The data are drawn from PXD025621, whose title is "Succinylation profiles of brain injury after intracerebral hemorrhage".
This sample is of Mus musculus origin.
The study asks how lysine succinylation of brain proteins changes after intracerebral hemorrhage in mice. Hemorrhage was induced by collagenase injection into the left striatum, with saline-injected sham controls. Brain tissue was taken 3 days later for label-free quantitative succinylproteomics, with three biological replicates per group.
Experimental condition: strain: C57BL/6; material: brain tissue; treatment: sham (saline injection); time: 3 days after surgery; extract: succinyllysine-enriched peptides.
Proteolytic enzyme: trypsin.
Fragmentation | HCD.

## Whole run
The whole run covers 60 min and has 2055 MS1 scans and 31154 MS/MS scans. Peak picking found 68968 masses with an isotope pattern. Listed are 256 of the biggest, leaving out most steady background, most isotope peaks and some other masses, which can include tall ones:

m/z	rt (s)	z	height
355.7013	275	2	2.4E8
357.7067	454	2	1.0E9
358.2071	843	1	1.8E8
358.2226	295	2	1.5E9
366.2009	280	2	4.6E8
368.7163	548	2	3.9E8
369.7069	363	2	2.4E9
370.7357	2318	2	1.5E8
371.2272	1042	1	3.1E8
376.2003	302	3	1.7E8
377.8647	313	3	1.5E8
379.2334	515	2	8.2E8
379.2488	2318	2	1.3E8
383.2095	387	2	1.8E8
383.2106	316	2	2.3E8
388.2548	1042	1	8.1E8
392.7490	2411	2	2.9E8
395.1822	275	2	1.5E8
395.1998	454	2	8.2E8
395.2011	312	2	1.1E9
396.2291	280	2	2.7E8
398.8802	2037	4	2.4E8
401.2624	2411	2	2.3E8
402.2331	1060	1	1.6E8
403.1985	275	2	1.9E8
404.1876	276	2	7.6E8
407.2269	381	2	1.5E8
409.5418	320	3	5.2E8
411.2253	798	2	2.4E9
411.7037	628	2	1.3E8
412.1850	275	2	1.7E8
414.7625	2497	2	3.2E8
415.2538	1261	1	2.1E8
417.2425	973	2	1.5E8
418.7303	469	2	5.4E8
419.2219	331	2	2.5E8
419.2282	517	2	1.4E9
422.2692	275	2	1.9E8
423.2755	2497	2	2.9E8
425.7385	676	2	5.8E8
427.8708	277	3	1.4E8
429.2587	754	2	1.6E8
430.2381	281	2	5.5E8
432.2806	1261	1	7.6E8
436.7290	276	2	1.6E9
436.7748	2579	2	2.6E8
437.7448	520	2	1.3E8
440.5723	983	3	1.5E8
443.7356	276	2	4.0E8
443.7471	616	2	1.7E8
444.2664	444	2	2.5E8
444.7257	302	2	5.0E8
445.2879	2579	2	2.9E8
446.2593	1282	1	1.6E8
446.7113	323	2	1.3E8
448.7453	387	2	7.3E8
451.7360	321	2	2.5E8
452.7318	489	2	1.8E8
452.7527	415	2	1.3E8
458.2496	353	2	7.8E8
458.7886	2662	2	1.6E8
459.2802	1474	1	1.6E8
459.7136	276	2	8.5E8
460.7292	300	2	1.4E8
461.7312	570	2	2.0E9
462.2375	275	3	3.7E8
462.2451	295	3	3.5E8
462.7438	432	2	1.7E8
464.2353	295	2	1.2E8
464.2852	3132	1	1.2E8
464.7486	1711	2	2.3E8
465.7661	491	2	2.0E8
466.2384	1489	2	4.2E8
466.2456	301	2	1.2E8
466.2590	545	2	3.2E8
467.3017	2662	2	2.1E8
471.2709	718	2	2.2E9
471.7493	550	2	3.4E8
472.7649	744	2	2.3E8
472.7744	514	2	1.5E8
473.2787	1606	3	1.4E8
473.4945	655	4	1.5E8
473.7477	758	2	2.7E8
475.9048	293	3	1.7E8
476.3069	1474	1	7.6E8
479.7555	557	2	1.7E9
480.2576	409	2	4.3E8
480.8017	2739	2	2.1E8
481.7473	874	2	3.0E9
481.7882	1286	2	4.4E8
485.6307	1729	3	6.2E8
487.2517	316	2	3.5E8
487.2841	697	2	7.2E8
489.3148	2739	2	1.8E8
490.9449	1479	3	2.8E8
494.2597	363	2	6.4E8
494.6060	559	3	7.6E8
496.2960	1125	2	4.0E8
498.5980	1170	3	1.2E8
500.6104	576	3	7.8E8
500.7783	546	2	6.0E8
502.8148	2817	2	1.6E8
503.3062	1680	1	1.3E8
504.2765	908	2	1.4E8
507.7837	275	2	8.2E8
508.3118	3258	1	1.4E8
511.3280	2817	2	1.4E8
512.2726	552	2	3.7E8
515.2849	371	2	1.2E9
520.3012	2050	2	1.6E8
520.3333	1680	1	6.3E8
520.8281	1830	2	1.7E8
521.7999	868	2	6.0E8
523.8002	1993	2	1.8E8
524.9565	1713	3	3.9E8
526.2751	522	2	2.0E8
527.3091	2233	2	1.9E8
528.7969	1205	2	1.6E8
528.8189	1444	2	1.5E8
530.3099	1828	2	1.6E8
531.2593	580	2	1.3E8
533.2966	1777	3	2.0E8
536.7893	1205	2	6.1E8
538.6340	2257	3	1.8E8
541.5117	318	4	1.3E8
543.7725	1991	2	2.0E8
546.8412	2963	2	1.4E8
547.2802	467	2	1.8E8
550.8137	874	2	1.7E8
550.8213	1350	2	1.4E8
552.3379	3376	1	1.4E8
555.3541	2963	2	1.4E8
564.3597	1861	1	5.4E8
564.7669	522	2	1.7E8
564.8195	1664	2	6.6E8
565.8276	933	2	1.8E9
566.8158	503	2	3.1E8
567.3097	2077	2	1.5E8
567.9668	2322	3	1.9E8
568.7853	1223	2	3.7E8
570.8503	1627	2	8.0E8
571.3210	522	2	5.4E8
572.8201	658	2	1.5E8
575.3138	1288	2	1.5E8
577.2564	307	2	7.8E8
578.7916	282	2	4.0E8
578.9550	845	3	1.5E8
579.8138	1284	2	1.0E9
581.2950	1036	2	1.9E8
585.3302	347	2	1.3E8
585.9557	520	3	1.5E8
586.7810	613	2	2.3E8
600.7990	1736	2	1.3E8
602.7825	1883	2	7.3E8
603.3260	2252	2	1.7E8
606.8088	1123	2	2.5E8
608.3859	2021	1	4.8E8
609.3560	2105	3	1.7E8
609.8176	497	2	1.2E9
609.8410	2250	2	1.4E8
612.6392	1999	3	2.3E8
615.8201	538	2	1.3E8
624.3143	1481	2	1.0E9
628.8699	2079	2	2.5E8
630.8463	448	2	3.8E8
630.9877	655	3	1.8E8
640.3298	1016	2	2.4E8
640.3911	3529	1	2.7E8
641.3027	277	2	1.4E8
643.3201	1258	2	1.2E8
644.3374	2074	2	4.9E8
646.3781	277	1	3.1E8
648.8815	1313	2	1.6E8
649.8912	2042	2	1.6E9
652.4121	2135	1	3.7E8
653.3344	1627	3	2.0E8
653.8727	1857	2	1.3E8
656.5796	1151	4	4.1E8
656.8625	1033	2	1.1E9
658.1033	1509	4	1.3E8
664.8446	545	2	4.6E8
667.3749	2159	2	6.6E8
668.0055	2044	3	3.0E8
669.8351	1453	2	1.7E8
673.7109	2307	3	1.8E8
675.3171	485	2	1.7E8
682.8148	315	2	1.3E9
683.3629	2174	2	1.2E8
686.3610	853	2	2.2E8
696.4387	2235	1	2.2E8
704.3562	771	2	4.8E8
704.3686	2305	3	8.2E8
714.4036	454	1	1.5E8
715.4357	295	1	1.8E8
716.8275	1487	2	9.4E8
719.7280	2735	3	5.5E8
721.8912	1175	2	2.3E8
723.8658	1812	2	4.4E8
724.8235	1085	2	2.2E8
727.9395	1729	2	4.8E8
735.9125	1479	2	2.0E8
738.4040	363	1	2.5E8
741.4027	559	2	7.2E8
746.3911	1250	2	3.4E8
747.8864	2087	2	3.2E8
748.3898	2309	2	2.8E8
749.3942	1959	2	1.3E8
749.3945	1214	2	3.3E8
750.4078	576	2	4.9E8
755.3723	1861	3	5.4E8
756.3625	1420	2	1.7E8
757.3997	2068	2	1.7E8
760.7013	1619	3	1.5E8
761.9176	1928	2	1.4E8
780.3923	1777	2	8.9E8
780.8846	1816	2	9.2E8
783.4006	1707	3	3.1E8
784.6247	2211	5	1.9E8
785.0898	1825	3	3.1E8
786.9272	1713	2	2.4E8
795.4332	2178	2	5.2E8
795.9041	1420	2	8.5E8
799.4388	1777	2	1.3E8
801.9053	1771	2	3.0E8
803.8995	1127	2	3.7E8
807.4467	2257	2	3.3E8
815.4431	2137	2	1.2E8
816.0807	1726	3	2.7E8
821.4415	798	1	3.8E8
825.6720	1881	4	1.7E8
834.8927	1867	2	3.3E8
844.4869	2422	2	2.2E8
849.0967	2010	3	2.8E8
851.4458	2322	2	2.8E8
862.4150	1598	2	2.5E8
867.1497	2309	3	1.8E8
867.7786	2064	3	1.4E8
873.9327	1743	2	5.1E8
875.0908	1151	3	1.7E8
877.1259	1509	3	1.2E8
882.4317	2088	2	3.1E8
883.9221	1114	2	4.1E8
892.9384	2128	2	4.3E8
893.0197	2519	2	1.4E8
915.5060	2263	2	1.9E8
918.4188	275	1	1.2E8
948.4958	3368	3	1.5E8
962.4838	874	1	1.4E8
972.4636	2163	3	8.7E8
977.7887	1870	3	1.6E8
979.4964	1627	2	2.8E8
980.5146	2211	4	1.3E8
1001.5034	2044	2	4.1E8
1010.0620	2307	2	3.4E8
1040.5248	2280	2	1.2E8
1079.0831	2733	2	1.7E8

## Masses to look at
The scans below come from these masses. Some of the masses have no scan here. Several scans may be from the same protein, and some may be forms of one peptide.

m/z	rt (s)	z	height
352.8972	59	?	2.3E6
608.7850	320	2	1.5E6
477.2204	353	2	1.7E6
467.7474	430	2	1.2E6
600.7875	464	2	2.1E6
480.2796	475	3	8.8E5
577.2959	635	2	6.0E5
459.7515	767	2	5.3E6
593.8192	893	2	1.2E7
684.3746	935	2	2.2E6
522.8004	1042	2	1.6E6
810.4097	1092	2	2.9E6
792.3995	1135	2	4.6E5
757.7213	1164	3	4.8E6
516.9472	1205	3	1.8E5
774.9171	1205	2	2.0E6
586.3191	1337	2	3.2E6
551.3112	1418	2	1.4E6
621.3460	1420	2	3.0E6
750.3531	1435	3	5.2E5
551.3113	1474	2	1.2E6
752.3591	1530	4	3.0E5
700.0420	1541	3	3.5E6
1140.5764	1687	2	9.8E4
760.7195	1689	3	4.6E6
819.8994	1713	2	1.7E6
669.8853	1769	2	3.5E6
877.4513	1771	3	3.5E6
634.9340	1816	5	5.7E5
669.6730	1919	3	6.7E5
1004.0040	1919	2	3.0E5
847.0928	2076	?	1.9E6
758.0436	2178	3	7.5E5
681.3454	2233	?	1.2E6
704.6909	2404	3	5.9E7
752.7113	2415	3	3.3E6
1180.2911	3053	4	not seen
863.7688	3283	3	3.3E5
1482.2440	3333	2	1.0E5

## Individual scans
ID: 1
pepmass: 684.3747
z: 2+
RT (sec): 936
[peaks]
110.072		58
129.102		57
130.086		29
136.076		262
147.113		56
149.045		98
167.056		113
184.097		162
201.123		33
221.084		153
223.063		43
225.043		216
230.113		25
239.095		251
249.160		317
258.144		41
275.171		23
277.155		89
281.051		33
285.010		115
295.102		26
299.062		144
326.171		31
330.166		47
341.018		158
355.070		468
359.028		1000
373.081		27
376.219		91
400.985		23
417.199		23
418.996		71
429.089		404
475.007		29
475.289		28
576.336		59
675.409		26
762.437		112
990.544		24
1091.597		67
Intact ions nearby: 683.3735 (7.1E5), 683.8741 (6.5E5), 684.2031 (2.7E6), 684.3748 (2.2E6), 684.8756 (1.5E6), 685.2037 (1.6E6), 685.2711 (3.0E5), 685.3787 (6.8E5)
Call: YITK(succ)SVTVTQK (firm, 99%)
Peak annotations: y1-H2O (129.102) | y1-NH3 (130.086) | immonium Y (136.076) | y1 (147.113) | a2 (249.160) | y2-NH3 (258.144) | y2 (275.171) | b2 (277.155) | y3 (376.219) | int. TK(succ)S (417.199) | y4 (475.289) | y5 (576.336) | y6 (675.409) | y7 (762.437) | y8 (990.544) | y9 (1091.597)

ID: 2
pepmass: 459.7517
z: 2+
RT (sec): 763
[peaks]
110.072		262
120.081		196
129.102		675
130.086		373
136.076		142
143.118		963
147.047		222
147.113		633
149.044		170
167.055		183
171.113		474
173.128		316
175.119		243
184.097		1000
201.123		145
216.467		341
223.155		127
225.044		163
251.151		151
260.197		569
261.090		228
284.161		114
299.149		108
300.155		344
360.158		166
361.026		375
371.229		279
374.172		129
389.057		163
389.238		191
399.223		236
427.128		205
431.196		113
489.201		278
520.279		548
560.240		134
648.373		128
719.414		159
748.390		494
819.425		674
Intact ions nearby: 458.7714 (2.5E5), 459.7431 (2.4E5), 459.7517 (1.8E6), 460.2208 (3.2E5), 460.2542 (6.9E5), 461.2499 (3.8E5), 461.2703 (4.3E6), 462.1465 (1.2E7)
Call: VAK(succ)MELK (firm, 99%)
Peak annotations: y1-H2O (129.102) | y1-NH3 (130.086) | a2 (143.118) | y1 (147.113) | b2 (171.113) | y2 (260.197) | int. ME (261.090) | int. AK(succ) (300.155) | int. K(succ)M (360.158) | a3 (371.229) | int. MEL (374.172) | y3 (389.238) | b3 (399.223) | int. AK(succ)M (431.196) | int. K(succ)ME (489.201) | y4 (520.279) | int. AK(succ)ME (560.240) | y5 (748.390) | y6 (819.425)

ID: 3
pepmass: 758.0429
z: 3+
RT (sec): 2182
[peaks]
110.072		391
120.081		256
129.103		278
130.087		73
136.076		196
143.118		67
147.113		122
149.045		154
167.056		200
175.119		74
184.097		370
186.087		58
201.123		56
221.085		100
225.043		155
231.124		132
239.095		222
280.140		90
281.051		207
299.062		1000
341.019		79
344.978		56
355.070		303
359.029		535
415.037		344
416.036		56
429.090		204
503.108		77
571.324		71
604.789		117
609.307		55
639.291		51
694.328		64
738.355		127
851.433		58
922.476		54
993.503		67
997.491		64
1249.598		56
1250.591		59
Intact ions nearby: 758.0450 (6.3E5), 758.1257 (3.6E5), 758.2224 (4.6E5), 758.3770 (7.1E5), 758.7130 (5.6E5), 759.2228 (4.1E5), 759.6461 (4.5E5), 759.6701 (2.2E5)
Call: AAHLMDVAGNK(succ)AAALEM(ox)AMIK (tentative, 60%); AAHLMDVAGNK(succ)AAALEMAM(ox)IK (speculative, 30%)
Positional isomers that this scan does not fully resolve.
Peak annotations (first sequence): immonium H (110.072) | y1-H2O (129.103) | y1-NH3 (130.087) | y1 (147.113) | b3 (280.140) | b11^2 (604.789) | y5 (609.307) | b6 (639.291) | b7 (738.355) | y7 (851.433) | y8 (922.476) | y9 (993.503)

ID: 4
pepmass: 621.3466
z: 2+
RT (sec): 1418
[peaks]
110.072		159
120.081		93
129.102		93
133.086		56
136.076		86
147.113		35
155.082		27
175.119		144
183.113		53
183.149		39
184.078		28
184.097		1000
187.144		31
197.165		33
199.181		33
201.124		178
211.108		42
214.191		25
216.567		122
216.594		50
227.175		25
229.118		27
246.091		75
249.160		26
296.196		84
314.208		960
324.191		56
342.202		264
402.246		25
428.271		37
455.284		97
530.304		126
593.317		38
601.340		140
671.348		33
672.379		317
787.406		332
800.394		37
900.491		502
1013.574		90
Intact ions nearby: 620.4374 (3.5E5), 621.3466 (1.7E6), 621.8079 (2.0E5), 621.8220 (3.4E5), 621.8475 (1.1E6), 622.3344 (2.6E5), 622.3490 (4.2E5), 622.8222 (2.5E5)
Call: K(succ)LLDAAGANLR (firm, 99%)
Peak annotations: y1 (175.119) | int. LL-CO (199.181) | a1 (201.124) | int. LL (227.175) | int. LD (229.118) | a2 (314.208) | b2-H2O (324.191) | b2 (342.202) | y3 (402.246) | b3 (455.284) | y5 (530.304) | y6 (601.340) | y7 (672.379) | y8 (787.406) | y9 (900.491) | y10 (1013.574)

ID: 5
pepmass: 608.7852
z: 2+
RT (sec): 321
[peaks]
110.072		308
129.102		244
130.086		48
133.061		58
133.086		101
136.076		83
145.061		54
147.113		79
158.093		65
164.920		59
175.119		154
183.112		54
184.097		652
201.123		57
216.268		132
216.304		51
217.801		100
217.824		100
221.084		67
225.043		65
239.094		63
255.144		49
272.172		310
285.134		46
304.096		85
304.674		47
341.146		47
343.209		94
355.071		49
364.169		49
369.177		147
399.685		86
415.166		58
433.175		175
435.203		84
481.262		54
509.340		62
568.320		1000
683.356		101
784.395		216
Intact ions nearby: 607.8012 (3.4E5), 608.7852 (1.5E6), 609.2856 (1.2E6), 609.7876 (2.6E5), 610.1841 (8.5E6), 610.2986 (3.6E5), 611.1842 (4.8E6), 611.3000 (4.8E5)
Call: M(ox)GK(succ)TDPQAPR (good, 90%)
Peak annotations: y1-NH3 (158.093) | y1 (175.119) | y2-NH3 (255.144) | y2 (272.172) | int. DPQ (341.146) | y3 (343.209) | b3-CH4SO (369.177) | b3-H2O (415.166) | b3 (433.175) | y5 (568.320) | y7 (784.395)

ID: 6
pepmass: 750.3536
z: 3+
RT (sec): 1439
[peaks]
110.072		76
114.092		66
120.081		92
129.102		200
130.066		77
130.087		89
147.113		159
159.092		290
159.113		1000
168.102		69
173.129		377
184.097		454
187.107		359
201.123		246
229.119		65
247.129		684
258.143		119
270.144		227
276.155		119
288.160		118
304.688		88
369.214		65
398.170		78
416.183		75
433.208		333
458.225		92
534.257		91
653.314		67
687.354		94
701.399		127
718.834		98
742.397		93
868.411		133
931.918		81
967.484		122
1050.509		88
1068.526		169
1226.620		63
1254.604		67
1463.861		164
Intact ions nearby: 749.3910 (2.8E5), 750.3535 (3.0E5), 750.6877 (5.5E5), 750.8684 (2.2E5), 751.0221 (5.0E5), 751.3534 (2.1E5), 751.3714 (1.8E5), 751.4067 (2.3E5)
Call: SVTVTQK(succ)VEEHEETFEEK (good, 90%)
Peak annotations: immonium H (110.072) | immonium F (120.081) | y1-H2O (129.102) | y2-NH3^2 (130.066) | y1-NH3 (130.087) | y1 (147.113) | a2 (159.113) | b2 (187.107) | y2-H2O (258.143) | b3-H2O (270.144) | y2 (276.155) | b4-H2O (369.214) | int. TQK(succ) (458.225) | y4-H2O (534.257) | y5 (653.314) | y14^2 (931.918)

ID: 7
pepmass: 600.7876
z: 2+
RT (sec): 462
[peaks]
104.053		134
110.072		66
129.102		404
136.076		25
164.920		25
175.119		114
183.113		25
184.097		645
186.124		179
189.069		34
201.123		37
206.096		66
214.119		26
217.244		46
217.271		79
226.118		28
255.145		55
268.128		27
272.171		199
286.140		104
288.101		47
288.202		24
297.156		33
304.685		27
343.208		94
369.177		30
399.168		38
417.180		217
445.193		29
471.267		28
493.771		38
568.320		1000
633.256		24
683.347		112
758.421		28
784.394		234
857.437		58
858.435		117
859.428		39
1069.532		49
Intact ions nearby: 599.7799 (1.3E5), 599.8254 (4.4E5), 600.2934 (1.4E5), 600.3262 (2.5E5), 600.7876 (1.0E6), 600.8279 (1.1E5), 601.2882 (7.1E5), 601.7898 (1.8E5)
Compared with scan 5, this peptide measures about 16.00 Da lighter. Shared peaks include that scan's y1, y2, y3, y5 and y7. Shifted by that mass: that scan's b3 to 417.180.
Call: MGK(succ)TDPQAPR (good, 90%)
Peak annotations: immonium M (104.053) | y1 (175.119) | b2 (189.069) | int. PQ (226.118) | y2-NH3 (255.145) | y2 (272.171) | int. GK(succ) (286.140) | int. PQA (297.156) | y3 (343.208) | b3-H2O (399.168) | b3 (417.180) | int. K(succ)TD (445.193) | y4 (471.267) | y5 (568.320) | b5 (633.256) | y6 (683.347) | y7 (784.394) | y9 (1069.532)

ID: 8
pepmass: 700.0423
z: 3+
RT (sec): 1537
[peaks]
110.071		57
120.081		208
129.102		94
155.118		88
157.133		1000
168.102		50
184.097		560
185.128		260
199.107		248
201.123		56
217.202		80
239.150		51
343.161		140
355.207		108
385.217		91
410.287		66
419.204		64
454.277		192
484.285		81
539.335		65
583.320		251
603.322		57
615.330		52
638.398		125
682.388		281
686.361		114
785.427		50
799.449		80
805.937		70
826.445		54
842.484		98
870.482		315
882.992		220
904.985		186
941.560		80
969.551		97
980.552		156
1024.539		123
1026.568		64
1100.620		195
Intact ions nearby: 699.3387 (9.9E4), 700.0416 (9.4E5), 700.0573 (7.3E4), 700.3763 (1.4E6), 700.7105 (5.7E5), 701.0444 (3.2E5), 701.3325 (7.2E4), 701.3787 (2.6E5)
Call: unassigned

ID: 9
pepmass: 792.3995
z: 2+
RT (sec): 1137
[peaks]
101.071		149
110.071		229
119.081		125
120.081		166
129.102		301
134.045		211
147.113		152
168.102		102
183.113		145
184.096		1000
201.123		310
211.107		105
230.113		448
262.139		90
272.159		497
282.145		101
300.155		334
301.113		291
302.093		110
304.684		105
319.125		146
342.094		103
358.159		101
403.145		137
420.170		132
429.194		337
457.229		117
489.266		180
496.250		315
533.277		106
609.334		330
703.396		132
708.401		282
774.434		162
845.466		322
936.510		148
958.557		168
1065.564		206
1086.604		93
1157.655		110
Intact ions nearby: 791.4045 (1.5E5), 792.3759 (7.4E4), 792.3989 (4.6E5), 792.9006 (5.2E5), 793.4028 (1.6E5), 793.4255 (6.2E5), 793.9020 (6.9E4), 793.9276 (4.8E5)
Call: VTSHAIVK(succ)EVTQGD (firm, 99%)
Peak annotations: immonium Q (101.071) | immonium H (110.071) | y1 (134.045) | b2-H2O (183.113) | b2 (201.123) | y3-H2O (301.113) | y3-NH3 (302.093) | y3 (319.125) | y4-NH3 (403.145) | y4 (420.170) | int. VK(succ)E (457.229) | b5 (496.250) | b9^2 (533.277) | b6 (609.334) | b7 (708.401) | b8 (936.510) | b9 (1065.564)

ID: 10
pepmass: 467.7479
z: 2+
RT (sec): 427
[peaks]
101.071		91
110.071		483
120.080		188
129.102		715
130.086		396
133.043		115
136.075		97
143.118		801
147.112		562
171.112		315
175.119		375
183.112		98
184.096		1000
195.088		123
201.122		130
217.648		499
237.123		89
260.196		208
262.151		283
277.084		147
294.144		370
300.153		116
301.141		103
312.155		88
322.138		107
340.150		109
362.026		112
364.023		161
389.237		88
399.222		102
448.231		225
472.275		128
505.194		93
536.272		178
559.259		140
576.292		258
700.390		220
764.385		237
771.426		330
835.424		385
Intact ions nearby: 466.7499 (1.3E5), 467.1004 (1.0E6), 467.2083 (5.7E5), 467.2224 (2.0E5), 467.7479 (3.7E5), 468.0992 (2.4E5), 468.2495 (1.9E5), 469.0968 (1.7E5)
Relative to scan 2, this peptide measures about 15.99 Da heavier. Recurring here: scan 2's b2, b3, y1, y2 and y3. Moved by the same mass: scan 2's y4 to 536.272, y5 to 764.385, y6 to 835.424.
Call: VAK(succ)M(ox)ELK (firm, 99%)
Peak annotations: y1-H2O (129.102) | y1-NH3 (130.086) | a2 (143.118) | y1 (147.112) | b2 (171.112) | y2 (260.196) | y3 (389.237) | b3 (399.222) | y4-CH4SO (472.275) | int. K(succ)M(ox)E (505.194) | y4 (536.272) | y5-CH4SO (700.390) | y5 (764.385) | y6-CH4SO (771.426) | y6 (835.424)

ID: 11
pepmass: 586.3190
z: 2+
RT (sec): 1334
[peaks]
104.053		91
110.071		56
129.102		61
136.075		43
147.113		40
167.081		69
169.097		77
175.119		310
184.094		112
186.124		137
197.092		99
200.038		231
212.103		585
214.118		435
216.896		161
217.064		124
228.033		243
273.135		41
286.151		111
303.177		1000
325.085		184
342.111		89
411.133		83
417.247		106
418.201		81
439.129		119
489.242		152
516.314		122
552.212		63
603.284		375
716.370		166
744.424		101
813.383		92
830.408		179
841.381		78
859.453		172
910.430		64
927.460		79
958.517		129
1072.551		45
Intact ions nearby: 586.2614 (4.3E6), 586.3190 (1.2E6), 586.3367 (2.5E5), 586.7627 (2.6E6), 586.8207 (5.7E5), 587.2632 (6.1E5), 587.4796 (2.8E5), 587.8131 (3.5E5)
Call: VNVDK(succ)VLER (firm, 99%)
Peak annotations: y1 (175.119) | a2 (186.124) | b2-NH3 (197.092) | b2 (214.118) | y2-H2O (286.151) | y3 (417.247) | y4 (516.314) | y5 (744.424) | y6 (859.453) | y7 (958.517)

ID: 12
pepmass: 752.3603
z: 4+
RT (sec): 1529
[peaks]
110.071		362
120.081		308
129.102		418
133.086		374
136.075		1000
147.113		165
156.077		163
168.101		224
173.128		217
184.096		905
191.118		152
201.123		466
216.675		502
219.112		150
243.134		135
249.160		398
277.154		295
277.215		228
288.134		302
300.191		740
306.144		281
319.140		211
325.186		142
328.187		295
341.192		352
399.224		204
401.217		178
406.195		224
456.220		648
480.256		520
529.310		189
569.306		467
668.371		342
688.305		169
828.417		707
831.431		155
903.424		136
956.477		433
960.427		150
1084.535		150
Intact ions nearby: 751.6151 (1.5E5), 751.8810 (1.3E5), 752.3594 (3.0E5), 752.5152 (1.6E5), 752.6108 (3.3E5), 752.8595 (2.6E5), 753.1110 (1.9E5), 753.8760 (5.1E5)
Call: K(succ)VASSDASNIEASIKEEDNSYVIN(deam)GHK (tentative, 40%)
Peak annotations: immonium H (110.071) | y1-H2O (129.102) | immonium Y (136.075) | y1 (147.113) | a1 (201.123) | int. IE (243.134) | a2 (300.191) | b2 (328.187) | y3 (341.192) | b3 (399.224) | y4 (456.220) | y5 (569.306) | y6 (668.371) | b6 (688.305) | y7 (831.431) | b9 (960.427)

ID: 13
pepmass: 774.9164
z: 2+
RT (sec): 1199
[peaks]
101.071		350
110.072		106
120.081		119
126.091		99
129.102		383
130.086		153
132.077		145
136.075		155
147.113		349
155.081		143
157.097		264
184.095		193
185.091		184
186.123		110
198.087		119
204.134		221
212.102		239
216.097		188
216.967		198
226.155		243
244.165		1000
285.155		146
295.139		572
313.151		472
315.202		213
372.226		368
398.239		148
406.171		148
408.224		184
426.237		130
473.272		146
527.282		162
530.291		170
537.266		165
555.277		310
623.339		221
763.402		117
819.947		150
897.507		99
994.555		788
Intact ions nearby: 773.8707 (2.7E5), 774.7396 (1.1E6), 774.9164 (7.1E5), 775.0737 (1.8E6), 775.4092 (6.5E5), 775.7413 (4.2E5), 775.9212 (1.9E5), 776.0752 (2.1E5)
Call: PGGTLEPPVK(succ)TPAGK (good, 90%)
Peak annotations: y1-H2O (129.102) | y1-NH3 (130.086) | y1 (147.113) | b2 (155.081) | y2-H2O (186.123) | int. GGT-H2O (198.087) | y2 (204.134) | b3 (212.102) | int. GGT (216.097) | a4 (285.155) | b4-H2O (295.139) | b4 (313.151) | y4 (372.226) | a5 (398.239) | b5-H2O (408.224) | b5 (426.237) | y5 (473.272) | a6 (527.282) | b6-H2O (537.266) | b6 (555.277) | int. PPVK(succ)T (623.339) | y8 (897.507) | y9 (994.555)

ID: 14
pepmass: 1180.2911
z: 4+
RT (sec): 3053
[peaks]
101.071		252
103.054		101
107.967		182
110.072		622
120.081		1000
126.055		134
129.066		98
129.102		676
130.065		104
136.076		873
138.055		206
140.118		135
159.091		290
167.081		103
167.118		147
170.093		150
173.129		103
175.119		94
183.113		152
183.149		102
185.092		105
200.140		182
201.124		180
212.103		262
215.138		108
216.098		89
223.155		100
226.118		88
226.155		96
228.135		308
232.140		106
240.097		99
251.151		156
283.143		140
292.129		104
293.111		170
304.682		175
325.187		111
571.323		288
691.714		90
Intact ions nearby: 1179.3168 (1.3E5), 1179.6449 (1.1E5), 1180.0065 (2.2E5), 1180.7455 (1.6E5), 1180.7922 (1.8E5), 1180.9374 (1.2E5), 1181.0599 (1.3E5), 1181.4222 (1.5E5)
Call: QQGIIPQLC(cam)EDLFSRINDTTNDNMSYSVEVSYMEIYC(cam)ER (speculative, 35%)
Peak annotations: a1 (101.071) | immonium F (120.081) | immonium Y (136.076) | y1 (175.119) | b2-NH3 (240.097)

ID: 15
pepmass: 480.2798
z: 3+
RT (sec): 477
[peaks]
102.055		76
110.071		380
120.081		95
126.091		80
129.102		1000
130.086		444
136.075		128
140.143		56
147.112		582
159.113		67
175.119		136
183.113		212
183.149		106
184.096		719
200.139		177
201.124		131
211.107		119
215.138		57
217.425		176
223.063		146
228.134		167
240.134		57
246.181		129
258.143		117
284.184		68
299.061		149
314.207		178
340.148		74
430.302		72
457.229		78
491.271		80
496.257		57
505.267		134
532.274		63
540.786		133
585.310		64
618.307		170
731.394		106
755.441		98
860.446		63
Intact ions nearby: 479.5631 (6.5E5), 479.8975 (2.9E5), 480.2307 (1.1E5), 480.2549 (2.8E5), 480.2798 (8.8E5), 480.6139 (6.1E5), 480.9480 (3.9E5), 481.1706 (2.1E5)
Call: K(succ)VEKVTSHAIVK (firm, 98%)
Peak annotations: immonium E (102.055) | immonium H (110.071) | y1-H2O (129.102) | y1-NH3 (130.086) | y1 (147.112) | a1 (201.124) | y2 (246.181) | y5^2 (284.184) | y4 (430.302) | b3 (457.229) | b8^2 (505.267) | b9-NH3^2 (532.274) | b9^2 (540.786) | y7 (755.441)

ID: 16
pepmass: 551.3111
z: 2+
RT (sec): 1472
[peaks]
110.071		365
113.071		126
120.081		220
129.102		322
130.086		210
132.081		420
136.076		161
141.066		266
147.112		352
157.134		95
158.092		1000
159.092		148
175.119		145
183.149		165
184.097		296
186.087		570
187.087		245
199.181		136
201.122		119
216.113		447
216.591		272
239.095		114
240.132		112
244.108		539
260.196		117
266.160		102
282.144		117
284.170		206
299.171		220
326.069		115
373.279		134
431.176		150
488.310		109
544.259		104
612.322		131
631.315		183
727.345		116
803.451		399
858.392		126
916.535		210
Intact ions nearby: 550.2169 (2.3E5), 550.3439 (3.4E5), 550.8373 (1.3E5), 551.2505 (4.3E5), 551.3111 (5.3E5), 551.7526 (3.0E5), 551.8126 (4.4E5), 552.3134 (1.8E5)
Call: NAISVELK(succ)K (good, 90%)
Peak annotations: y1-H2O (129.102) | y1-NH3 (130.086) | y1 (147.112) | a2 (158.092) | b2 (186.087) | b3-NH3 (282.144) | b3 (299.171) | y3 (488.310) | y6 (803.451) | y7 (916.535)

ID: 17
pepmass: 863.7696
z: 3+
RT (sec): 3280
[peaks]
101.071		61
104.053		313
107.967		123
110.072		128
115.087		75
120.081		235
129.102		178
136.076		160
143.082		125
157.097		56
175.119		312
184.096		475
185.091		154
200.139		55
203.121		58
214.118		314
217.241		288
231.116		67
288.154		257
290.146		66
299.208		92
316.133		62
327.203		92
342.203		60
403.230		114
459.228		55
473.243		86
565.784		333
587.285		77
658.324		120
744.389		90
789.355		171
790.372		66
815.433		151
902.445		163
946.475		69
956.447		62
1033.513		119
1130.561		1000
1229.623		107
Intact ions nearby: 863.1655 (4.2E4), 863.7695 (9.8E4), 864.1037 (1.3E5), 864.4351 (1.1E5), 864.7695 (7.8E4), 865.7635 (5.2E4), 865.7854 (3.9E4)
Call: AAALEMAMIK(succ)MVVPSMANQVIDR (firm, 99%)
Peak annotations: immonium Q (101.071) | immonium M (104.053) | a2 (115.087) | b2 (143.082) | int. PS-CO (157.097) | y1 (175.119) | int. PS (185.091) | int. MV-CO (203.121) | b3 (214.118) | int. MV (231.116) | y2 (290.146) | a4 (299.208) | int. PSM (316.133) | b4 (327.203) | int. IK(succ) (342.203) | y3 (403.230) | int. K(succ)MV (459.228) | int. MIK(succ) (473.243) | b10^2 (565.784) | b6 (587.285) | b7 (658.324) | b8 (789.355) | y7 (815.433) | b9 (902.445) | y8 (946.475) | y9 (1033.513) | b10 (1130.561) | y11 (1229.623)

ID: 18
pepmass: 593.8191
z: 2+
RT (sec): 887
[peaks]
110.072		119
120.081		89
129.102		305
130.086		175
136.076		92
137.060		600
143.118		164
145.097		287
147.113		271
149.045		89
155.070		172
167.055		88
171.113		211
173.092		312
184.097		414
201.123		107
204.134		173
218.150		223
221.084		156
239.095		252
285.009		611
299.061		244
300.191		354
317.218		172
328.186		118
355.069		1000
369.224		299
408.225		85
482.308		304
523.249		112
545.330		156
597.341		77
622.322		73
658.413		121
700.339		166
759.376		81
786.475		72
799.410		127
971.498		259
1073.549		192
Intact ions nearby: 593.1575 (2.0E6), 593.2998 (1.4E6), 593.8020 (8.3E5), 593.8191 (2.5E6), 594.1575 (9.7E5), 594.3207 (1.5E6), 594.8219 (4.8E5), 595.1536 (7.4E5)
Call: LGDDQLK(succ)VAK (firm, 99%)
Peak annotations: y1-H2O (129.102) | y1-NH3 (130.086) | a2 (143.118) | y1 (147.113) | b2 (171.113) | y2-NH3 (201.123) | y2 (218.150) | y3-NH3 (300.191) | y3 (317.218) | y4 (545.330) | y5 (658.413) | y6 (786.475) | y9 (1073.549)

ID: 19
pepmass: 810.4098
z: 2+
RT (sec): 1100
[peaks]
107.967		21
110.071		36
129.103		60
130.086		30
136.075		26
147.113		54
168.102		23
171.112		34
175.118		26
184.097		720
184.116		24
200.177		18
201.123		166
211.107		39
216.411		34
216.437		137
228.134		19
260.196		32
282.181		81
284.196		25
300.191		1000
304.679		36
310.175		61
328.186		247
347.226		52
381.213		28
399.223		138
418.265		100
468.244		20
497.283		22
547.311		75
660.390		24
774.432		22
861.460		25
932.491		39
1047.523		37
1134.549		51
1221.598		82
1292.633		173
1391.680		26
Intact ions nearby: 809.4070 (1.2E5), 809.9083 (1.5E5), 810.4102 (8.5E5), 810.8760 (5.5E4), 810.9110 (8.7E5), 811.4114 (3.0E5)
Call: K(succ)VASSDASNIEASIK (firm, 99%)
Peak annotations: y1-H2O (129.103) | y1-NH3 (130.086) | y1 (147.113) | int. VA (171.112) | a1 (201.123) | int. NI (228.134) | y2 (260.196) | a2 (300.191) | b2-H2O (310.175) | b2 (328.186) | y3 (347.226) | b3-H2O (381.213) | b3 (399.223) | y4 (418.265) | b4-H2O (468.244) | y5 (547.311) | y6 (660.390) | y7 (774.432) | y8 (861.460) | y9 (932.491) | y10 (1047.523) | y11 (1134.549) | y12 (1221.598) | y13 (1292.633) | y14 (1391.680)

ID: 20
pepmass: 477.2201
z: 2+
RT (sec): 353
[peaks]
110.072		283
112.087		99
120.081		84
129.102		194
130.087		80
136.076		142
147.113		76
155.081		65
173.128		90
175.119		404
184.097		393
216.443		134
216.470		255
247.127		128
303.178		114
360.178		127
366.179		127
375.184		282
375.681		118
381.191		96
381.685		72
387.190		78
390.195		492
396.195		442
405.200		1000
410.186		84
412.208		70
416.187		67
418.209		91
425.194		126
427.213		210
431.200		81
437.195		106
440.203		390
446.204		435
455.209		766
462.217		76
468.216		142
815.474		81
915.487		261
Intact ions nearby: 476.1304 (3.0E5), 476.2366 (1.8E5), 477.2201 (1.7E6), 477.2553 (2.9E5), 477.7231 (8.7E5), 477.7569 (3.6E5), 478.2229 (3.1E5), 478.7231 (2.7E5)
Call: no peptide assigned

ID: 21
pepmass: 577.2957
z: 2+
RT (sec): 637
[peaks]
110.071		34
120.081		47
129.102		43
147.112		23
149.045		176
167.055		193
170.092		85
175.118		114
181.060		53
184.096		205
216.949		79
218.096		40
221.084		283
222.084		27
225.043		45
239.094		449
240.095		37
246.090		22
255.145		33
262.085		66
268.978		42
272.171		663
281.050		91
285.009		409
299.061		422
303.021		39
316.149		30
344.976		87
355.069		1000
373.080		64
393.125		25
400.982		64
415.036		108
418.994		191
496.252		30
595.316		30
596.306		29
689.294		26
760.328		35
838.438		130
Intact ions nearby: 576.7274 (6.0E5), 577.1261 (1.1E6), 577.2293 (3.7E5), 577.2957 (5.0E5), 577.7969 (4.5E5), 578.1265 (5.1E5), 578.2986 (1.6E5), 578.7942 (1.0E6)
Call: SK(succ)GSVVASYR (tentative, 40%)
Peak annotations: y1 (175.118) | b2 (316.149) | y4 (496.252) | y5 (595.316) | y8 (838.438)

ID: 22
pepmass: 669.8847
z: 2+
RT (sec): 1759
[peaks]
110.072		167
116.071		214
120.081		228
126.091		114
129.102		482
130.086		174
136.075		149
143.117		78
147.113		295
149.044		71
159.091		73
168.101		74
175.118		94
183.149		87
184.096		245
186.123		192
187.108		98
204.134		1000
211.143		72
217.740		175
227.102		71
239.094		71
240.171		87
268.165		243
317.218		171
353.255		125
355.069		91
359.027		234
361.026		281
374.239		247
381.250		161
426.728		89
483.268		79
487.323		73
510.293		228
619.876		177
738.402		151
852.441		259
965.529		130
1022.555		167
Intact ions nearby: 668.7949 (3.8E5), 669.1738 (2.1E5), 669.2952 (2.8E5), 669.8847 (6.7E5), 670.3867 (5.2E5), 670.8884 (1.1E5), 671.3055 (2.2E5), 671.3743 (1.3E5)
Call: YK(succ)IVTFLGLGK (speculative, 25%); GLPAGDVLELVQK (speculative, 5%)
The fragments do not clearly separate these candidates.
Peak annotations (first sequence): immonium F (120.081) | y1-H2O (129.102) | y1-NH3 (130.086) | immonium Y (136.075) | y1 (147.113) | y2-H2O (186.123) | y2-NH3 (187.108) | y2 (204.134) | y3 (317.218) | y4 (374.239) | b6^2 (426.728) | b7^2 (483.268) | y5 (487.323) | b6 (852.441) | b7 (965.529) | b8 (1022.555)

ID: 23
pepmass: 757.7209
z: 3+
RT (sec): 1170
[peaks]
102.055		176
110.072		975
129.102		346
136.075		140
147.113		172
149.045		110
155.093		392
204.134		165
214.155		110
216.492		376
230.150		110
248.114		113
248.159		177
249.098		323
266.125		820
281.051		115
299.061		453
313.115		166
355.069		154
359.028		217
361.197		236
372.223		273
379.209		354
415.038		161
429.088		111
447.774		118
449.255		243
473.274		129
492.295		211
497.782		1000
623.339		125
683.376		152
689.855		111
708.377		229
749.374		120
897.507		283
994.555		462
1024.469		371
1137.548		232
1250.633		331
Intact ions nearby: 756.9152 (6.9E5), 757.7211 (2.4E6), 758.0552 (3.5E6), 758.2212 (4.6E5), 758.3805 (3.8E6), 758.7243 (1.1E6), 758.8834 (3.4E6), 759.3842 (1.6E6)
Relative to scan 13, this peptide measures about 722.32 Da heavier. Shared peaks include that scan's y1, y2, y4, y5, y8 and y9.
Call: ESNYTKPGGTLEPPVK(succ)TPAGK (good, 90%)
Peak annotations: a1 (102.055) | y1-H2O (129.102) | immonium Y (136.075) | y1 (147.113) | y2 (204.134) | b3-H2O (313.115) | y4 (372.223) | y8^2 (449.255) | y5 (473.274) | y9^2 (497.782) | int. PPVK(succ)T (623.339) | y6-H2O (683.376) | y8 (897.507) | y9 (994.555)

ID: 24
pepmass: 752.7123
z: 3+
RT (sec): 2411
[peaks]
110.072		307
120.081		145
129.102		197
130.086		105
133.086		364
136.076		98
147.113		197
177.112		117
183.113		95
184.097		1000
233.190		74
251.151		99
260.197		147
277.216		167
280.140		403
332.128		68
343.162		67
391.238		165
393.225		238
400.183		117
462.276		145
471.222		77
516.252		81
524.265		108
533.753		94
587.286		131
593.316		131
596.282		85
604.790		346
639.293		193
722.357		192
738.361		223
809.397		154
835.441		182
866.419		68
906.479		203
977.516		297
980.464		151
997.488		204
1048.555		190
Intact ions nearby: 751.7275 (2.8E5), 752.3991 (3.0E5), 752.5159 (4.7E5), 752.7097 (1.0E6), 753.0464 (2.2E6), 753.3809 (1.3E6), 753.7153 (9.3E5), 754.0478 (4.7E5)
Call: AAHLMDVAGNK(succ)AAALEMAMIK (firm, 99%)
Peak annotations: immonium H (110.072) | y1-H2O (129.102) | y1-NH3 (130.086) | y1 (147.113) | int. HL (251.151) | y2 (260.197) | b3 (280.140) | int. EMA (332.128) | int. NK(succ) (343.162) | y3 (391.238) | b4 (393.225) | int. GNK(succ) (400.183) | y4 (462.276) | int. AGNK(succ) (471.222) | b5 (524.265) | y5 (593.316) | b11-NH3^2 (596.282) | b11^2 (604.790) | b6 (639.293) | y6 (722.357) | b7 (738.361) | b8 (809.397) | y7 (835.441) | b9 (866.419) | y8 (906.479) | y9 (977.516) | b10 (980.464) | y10 (1048.555)

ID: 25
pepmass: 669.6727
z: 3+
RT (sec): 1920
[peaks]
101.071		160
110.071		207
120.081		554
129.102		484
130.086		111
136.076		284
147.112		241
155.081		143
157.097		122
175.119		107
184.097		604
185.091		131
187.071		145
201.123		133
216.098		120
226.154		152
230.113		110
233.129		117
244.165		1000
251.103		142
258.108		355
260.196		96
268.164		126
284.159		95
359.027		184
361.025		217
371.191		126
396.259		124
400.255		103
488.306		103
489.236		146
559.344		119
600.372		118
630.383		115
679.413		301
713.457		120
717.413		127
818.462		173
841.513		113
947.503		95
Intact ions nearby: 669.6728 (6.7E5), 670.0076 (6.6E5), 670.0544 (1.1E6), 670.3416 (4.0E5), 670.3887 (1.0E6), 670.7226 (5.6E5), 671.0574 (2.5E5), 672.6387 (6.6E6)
Call: ADALQAGASQFETSAAK(succ)LK (firm, 99%)
Peak annotations: immonium Q (101.071) | immonium F (120.081) | y1-H2O (129.102) | y1-NH3 (130.086) | y1 (147.112) | b2 (187.071) | int. GAS (216.098) | a3 (230.113) | b3 (258.108) | y2 (260.196) | b4 (371.191) | y3 (488.306) | y4 (559.344) | y5 (630.383) | y6 (717.413) | y7 (818.462) | y8 (947.503)

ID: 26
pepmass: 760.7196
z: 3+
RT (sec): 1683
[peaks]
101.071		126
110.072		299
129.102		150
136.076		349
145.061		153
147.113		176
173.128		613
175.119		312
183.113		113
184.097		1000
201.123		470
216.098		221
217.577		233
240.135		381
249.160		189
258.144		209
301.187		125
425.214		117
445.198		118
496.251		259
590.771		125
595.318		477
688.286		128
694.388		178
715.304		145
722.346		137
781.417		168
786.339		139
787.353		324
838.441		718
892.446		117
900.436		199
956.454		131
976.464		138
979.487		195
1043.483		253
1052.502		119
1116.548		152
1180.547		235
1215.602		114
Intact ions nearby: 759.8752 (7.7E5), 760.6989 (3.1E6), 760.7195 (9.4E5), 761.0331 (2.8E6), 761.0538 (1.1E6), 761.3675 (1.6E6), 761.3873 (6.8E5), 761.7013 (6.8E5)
Call: IYNC(cam)HVLLNSK(succ)GSVVASYR (firm, 99%)
Peak annotations: immonium H (110.072) | immonium Y (136.076) | y1 (175.119) | int. VAS-H2O (240.135) | a2 (249.160) | int. VAS (258.144) | y3 (425.214) | y4 (496.251) | y5 (595.318) | b5 (688.286) | y6 (694.388) | y7 (781.417) | b6 (787.353) | y8 (838.441) | b7 (900.436)

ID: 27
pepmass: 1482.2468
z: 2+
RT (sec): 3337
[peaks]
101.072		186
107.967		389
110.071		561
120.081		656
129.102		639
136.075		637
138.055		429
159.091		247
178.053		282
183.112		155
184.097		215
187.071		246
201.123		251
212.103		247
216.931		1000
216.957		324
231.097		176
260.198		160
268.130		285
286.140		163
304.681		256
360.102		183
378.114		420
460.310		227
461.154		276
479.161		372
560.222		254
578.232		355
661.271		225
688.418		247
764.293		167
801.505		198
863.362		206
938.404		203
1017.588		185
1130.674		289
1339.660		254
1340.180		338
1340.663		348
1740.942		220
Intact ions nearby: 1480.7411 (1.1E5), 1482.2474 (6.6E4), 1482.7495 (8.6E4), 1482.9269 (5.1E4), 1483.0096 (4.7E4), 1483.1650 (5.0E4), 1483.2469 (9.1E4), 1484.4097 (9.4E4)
Call: unknown

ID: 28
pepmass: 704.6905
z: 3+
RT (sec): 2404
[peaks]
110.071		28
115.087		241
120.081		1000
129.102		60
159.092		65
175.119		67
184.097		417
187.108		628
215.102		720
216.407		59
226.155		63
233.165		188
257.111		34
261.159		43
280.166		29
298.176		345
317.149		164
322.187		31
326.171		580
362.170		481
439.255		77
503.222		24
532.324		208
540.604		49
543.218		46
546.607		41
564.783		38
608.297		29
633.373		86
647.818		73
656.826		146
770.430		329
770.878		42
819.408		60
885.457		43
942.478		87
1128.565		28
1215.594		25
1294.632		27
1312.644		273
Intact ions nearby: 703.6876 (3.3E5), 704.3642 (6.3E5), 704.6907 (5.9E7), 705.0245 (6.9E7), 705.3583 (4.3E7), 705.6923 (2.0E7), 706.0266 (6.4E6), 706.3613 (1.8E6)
Call: unknown

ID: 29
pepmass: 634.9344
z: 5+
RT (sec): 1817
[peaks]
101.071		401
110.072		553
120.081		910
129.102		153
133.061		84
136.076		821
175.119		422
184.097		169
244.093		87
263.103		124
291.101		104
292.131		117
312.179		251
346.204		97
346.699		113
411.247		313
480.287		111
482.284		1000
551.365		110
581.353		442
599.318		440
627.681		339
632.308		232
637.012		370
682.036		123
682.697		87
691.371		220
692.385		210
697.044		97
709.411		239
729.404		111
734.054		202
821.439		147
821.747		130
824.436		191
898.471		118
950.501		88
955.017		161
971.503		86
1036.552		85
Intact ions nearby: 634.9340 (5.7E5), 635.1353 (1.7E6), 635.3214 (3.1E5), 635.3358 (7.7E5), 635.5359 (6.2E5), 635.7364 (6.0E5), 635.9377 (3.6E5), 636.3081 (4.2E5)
Call: RPLLAVATHVHFDHSGGLYQFDQVAVHR (firm, 99%)
Peak annotations: immonium Q (101.071) | immonium H (110.072) | immonium F (120.081) | immonium Y (136.076) | y1 (175.119) | int. DQ (244.093) | int. FD (263.103) | int. YQ (292.131) | y2 (312.179) | y6-NH3^2 (346.699) | y3 (411.247) | y4 (482.284) | b5 (551.365) | y5 (581.353) | b17^3 (599.318) | b18^3 (637.012) | b19^3 (691.371) | y6-NH3 (692.385) | y6 (709.411) | b13^2 (729.404) | b20^3 (734.054) | y7 (824.436) | b17^2 (898.471) | b18^2 (955.017) | y8 (971.503) | b19^2 (1036.552)

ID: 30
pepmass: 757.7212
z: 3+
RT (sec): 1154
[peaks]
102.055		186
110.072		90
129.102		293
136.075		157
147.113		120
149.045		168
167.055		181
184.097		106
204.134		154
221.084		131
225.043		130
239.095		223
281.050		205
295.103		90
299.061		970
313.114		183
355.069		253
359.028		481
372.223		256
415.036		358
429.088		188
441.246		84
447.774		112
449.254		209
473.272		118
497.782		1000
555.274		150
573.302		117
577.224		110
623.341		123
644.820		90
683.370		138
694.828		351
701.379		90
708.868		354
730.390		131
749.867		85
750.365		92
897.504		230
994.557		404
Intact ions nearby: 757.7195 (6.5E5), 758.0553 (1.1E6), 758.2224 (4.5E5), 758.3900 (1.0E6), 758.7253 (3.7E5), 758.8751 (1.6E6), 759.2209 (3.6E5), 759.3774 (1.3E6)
The same precursor as scan 23 and at about the same time. The peaks in common include that scan's y1, y2, y4, y5, y8, y8^2, y9 and y9^2.
Call: ESNYTKPGGTLEPPVK(succ)TPAGK (good, 90%)
Peak annotations: a1 (102.055) | y1-H2O (129.102) | immonium Y (136.075) | y1 (147.113) | y2 (204.134) | b3-H2O (313.114) | y4 (372.223) | y8^2 (449.254) | y5 (473.272) | y9^2 (497.782) | int. PGGTLE (555.274) | b5-H2O (577.224) | int. PPVK(succ)T (623.341) | y6-H2O (683.370) | y6 (701.379) | y8 (897.504) | y9 (994.557)

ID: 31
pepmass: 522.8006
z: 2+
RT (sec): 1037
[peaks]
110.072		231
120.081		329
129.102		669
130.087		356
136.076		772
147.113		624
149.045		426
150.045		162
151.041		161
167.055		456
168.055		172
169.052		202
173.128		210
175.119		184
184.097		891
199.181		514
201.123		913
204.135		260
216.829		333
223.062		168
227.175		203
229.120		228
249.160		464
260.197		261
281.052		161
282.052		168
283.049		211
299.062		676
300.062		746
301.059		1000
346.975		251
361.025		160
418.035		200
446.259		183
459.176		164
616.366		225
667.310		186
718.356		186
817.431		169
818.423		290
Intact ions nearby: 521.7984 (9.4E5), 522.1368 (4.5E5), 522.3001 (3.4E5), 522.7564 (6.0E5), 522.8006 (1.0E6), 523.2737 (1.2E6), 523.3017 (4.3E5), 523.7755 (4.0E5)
Call: LLLSK(succ)GADK (fair, 80%); LLLNRC(cam)QK (speculative, 10%)
The fragments do not clearly separate these candidates.
Peak annotations (first sequence): y1-H2O (129.102) | y1-NH3 (130.087) | y1 (147.113) | a2 (199.181) | b2 (227.175) | y7 (818.423)

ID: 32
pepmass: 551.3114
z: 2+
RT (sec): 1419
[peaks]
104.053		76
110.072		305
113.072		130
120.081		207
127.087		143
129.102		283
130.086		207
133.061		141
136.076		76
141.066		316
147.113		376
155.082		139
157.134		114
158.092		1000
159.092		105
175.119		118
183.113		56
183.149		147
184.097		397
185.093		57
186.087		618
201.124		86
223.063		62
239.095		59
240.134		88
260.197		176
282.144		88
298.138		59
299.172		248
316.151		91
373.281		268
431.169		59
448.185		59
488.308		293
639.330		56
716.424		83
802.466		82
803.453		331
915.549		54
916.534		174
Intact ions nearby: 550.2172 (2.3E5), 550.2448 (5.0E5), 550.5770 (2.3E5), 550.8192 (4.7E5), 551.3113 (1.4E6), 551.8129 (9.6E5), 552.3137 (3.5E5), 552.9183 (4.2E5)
The same precursor as scan 16. Shared peaks include that scan's b2, b3, y1, y3, y6 and y7.
Call: NAISVELK(succ)K (good, 90%)
Peak annotations: y1-H2O (129.102) | y1-NH3 (130.086) | y1 (147.113) | a2 (158.092) | int. IS-H2O (183.113) | b2 (186.087) | int. IS (201.124) | b3-NH3 (282.144) | int. SVE-H2O (298.138) | b3 (299.172) | int. SVE (316.151) | y3 (488.308) | y5 (716.424) | y6 (803.453) | y7 (916.534)

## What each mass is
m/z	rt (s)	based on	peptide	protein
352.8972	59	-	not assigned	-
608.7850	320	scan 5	M(ox)GK(succ)TDPQAPR	Acad12
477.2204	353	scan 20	not assigned	-
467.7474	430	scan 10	VAK(succ)M(ox)ELK	Acad12
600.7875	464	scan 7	MGK(succ)TDPQAPR	Acad12
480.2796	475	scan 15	K(succ)VEKVTSHAIVK	Nefm
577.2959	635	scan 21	SK(succ)GSVVASYR (only a guess)	Nit1, if the peptide is right
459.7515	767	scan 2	VAK(succ)MELK	Acad12
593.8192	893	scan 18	LGDDQLK(succ)VAK	Acad12
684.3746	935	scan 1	YITK(succ)SVTVTQK	Nefm
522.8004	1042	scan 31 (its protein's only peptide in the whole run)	LLLSK(succ)GADK (uncertain)	Mtpn, if the peptide is right (rests on one peptide)
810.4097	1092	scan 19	K(succ)VASSDASNIEASIK	Acad12
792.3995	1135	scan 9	VTSHAIVK(succ)EVTQGD	Nefm
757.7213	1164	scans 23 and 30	ESNYTKPGGTLEPPVK(succ)TPAGK	Nit1
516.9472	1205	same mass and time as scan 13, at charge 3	PGGTLEPPVK(succ)TPAGK	Nit1
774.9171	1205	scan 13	PGGTLEPPVK(succ)TPAGK	Nit1
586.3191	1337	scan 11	VNVDK(succ)VLER	Vamp2 (or a close relative)
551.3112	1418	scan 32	NAISVELK(succ)K	Kif1a (or a close relative)
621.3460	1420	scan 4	K(succ)LLDAAGANLR	Grhpr
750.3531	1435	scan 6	SVTVTQK(succ)VEEHEETFEEK	Nefm
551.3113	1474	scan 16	NAISVELK(succ)K	Kif1a (or a close relative)
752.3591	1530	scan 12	K(succ)VASSDASNIEASIKEEDNSYVIN(deam)GHK (only a guess)	Acad12, if the peptide is right
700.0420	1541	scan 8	not assigned	-
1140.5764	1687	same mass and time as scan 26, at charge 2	IYNC(cam)HVLLNSK(succ)GSVVASYR	Nit1
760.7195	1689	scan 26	IYNC(cam)HVLLNSK(succ)GSVVASYR	Nit1
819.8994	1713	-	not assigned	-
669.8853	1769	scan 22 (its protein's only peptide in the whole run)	YK(succ)IVTFLGLGK (only a guess)	Nod1, if the peptide is right (rests on one peptide)
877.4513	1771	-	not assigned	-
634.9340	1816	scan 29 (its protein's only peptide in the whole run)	RPLLAVATHVHFDHSGGLYQFDQVAVHR	Mblac2 (rests on one peptide)
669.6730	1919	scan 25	ADALQAGASQFETSAAK(succ)LK	Vamp2 (or a close relative)
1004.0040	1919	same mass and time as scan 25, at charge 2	ADALQAGASQFETSAAK(succ)LK	Vamp2 (or a close relative)
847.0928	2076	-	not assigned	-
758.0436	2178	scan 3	AAHLMDVAGNK(succ)AAALEM(ox)AMIK (site uncertain)	Acad12
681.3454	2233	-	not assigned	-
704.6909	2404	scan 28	not assigned	-
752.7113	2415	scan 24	AAHLMDVAGNK(succ)AAALEMAMIK	Acad12
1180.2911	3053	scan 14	QQGIIPQLC(cam)EDLFSRINDTTNDNMSYSVEVSYMEIYC(cam)ER (only a guess)	Kif1a, if the peptide is right
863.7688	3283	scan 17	AAALEMAMIK(succ)MVVPSMANQVIDR	Acad12
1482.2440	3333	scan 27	not assigned	-

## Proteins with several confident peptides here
- Scans 1, 6, 9 and 15: 4 peptides of Neurofilament medium polypeptide (Nefm, P08553). These scans cover residues 804-825 and 831-848 of its 848 residues.
- Scans 2, 3, 5, 7, 10, 17, 18, 19 and 24: 6 peptides of Acyl-Coenzyme A dehydrogenase family, member 12 (Acad12, D3Z7X0). These scans cover residues 289-303, 332-341, 468-501 and 529-542 of its 555 residues. Scan 12 may belong here too.
- Scans 11 and 25: 2 peptides of Vesicle-associated membrane protein 2 (Vamp2, P63044). These scans cover residues 48-56 and 67-85 of its 116 residues. Each could also come from a close relative.
- Scans 13, 23, 26 and 30: 3 peptides of Deaminated glutathione amidase (Nit1, Q8VDK1). These scans cover residues 138-156 and 173-193 of its 323 residues. Scan 21 may belong here too.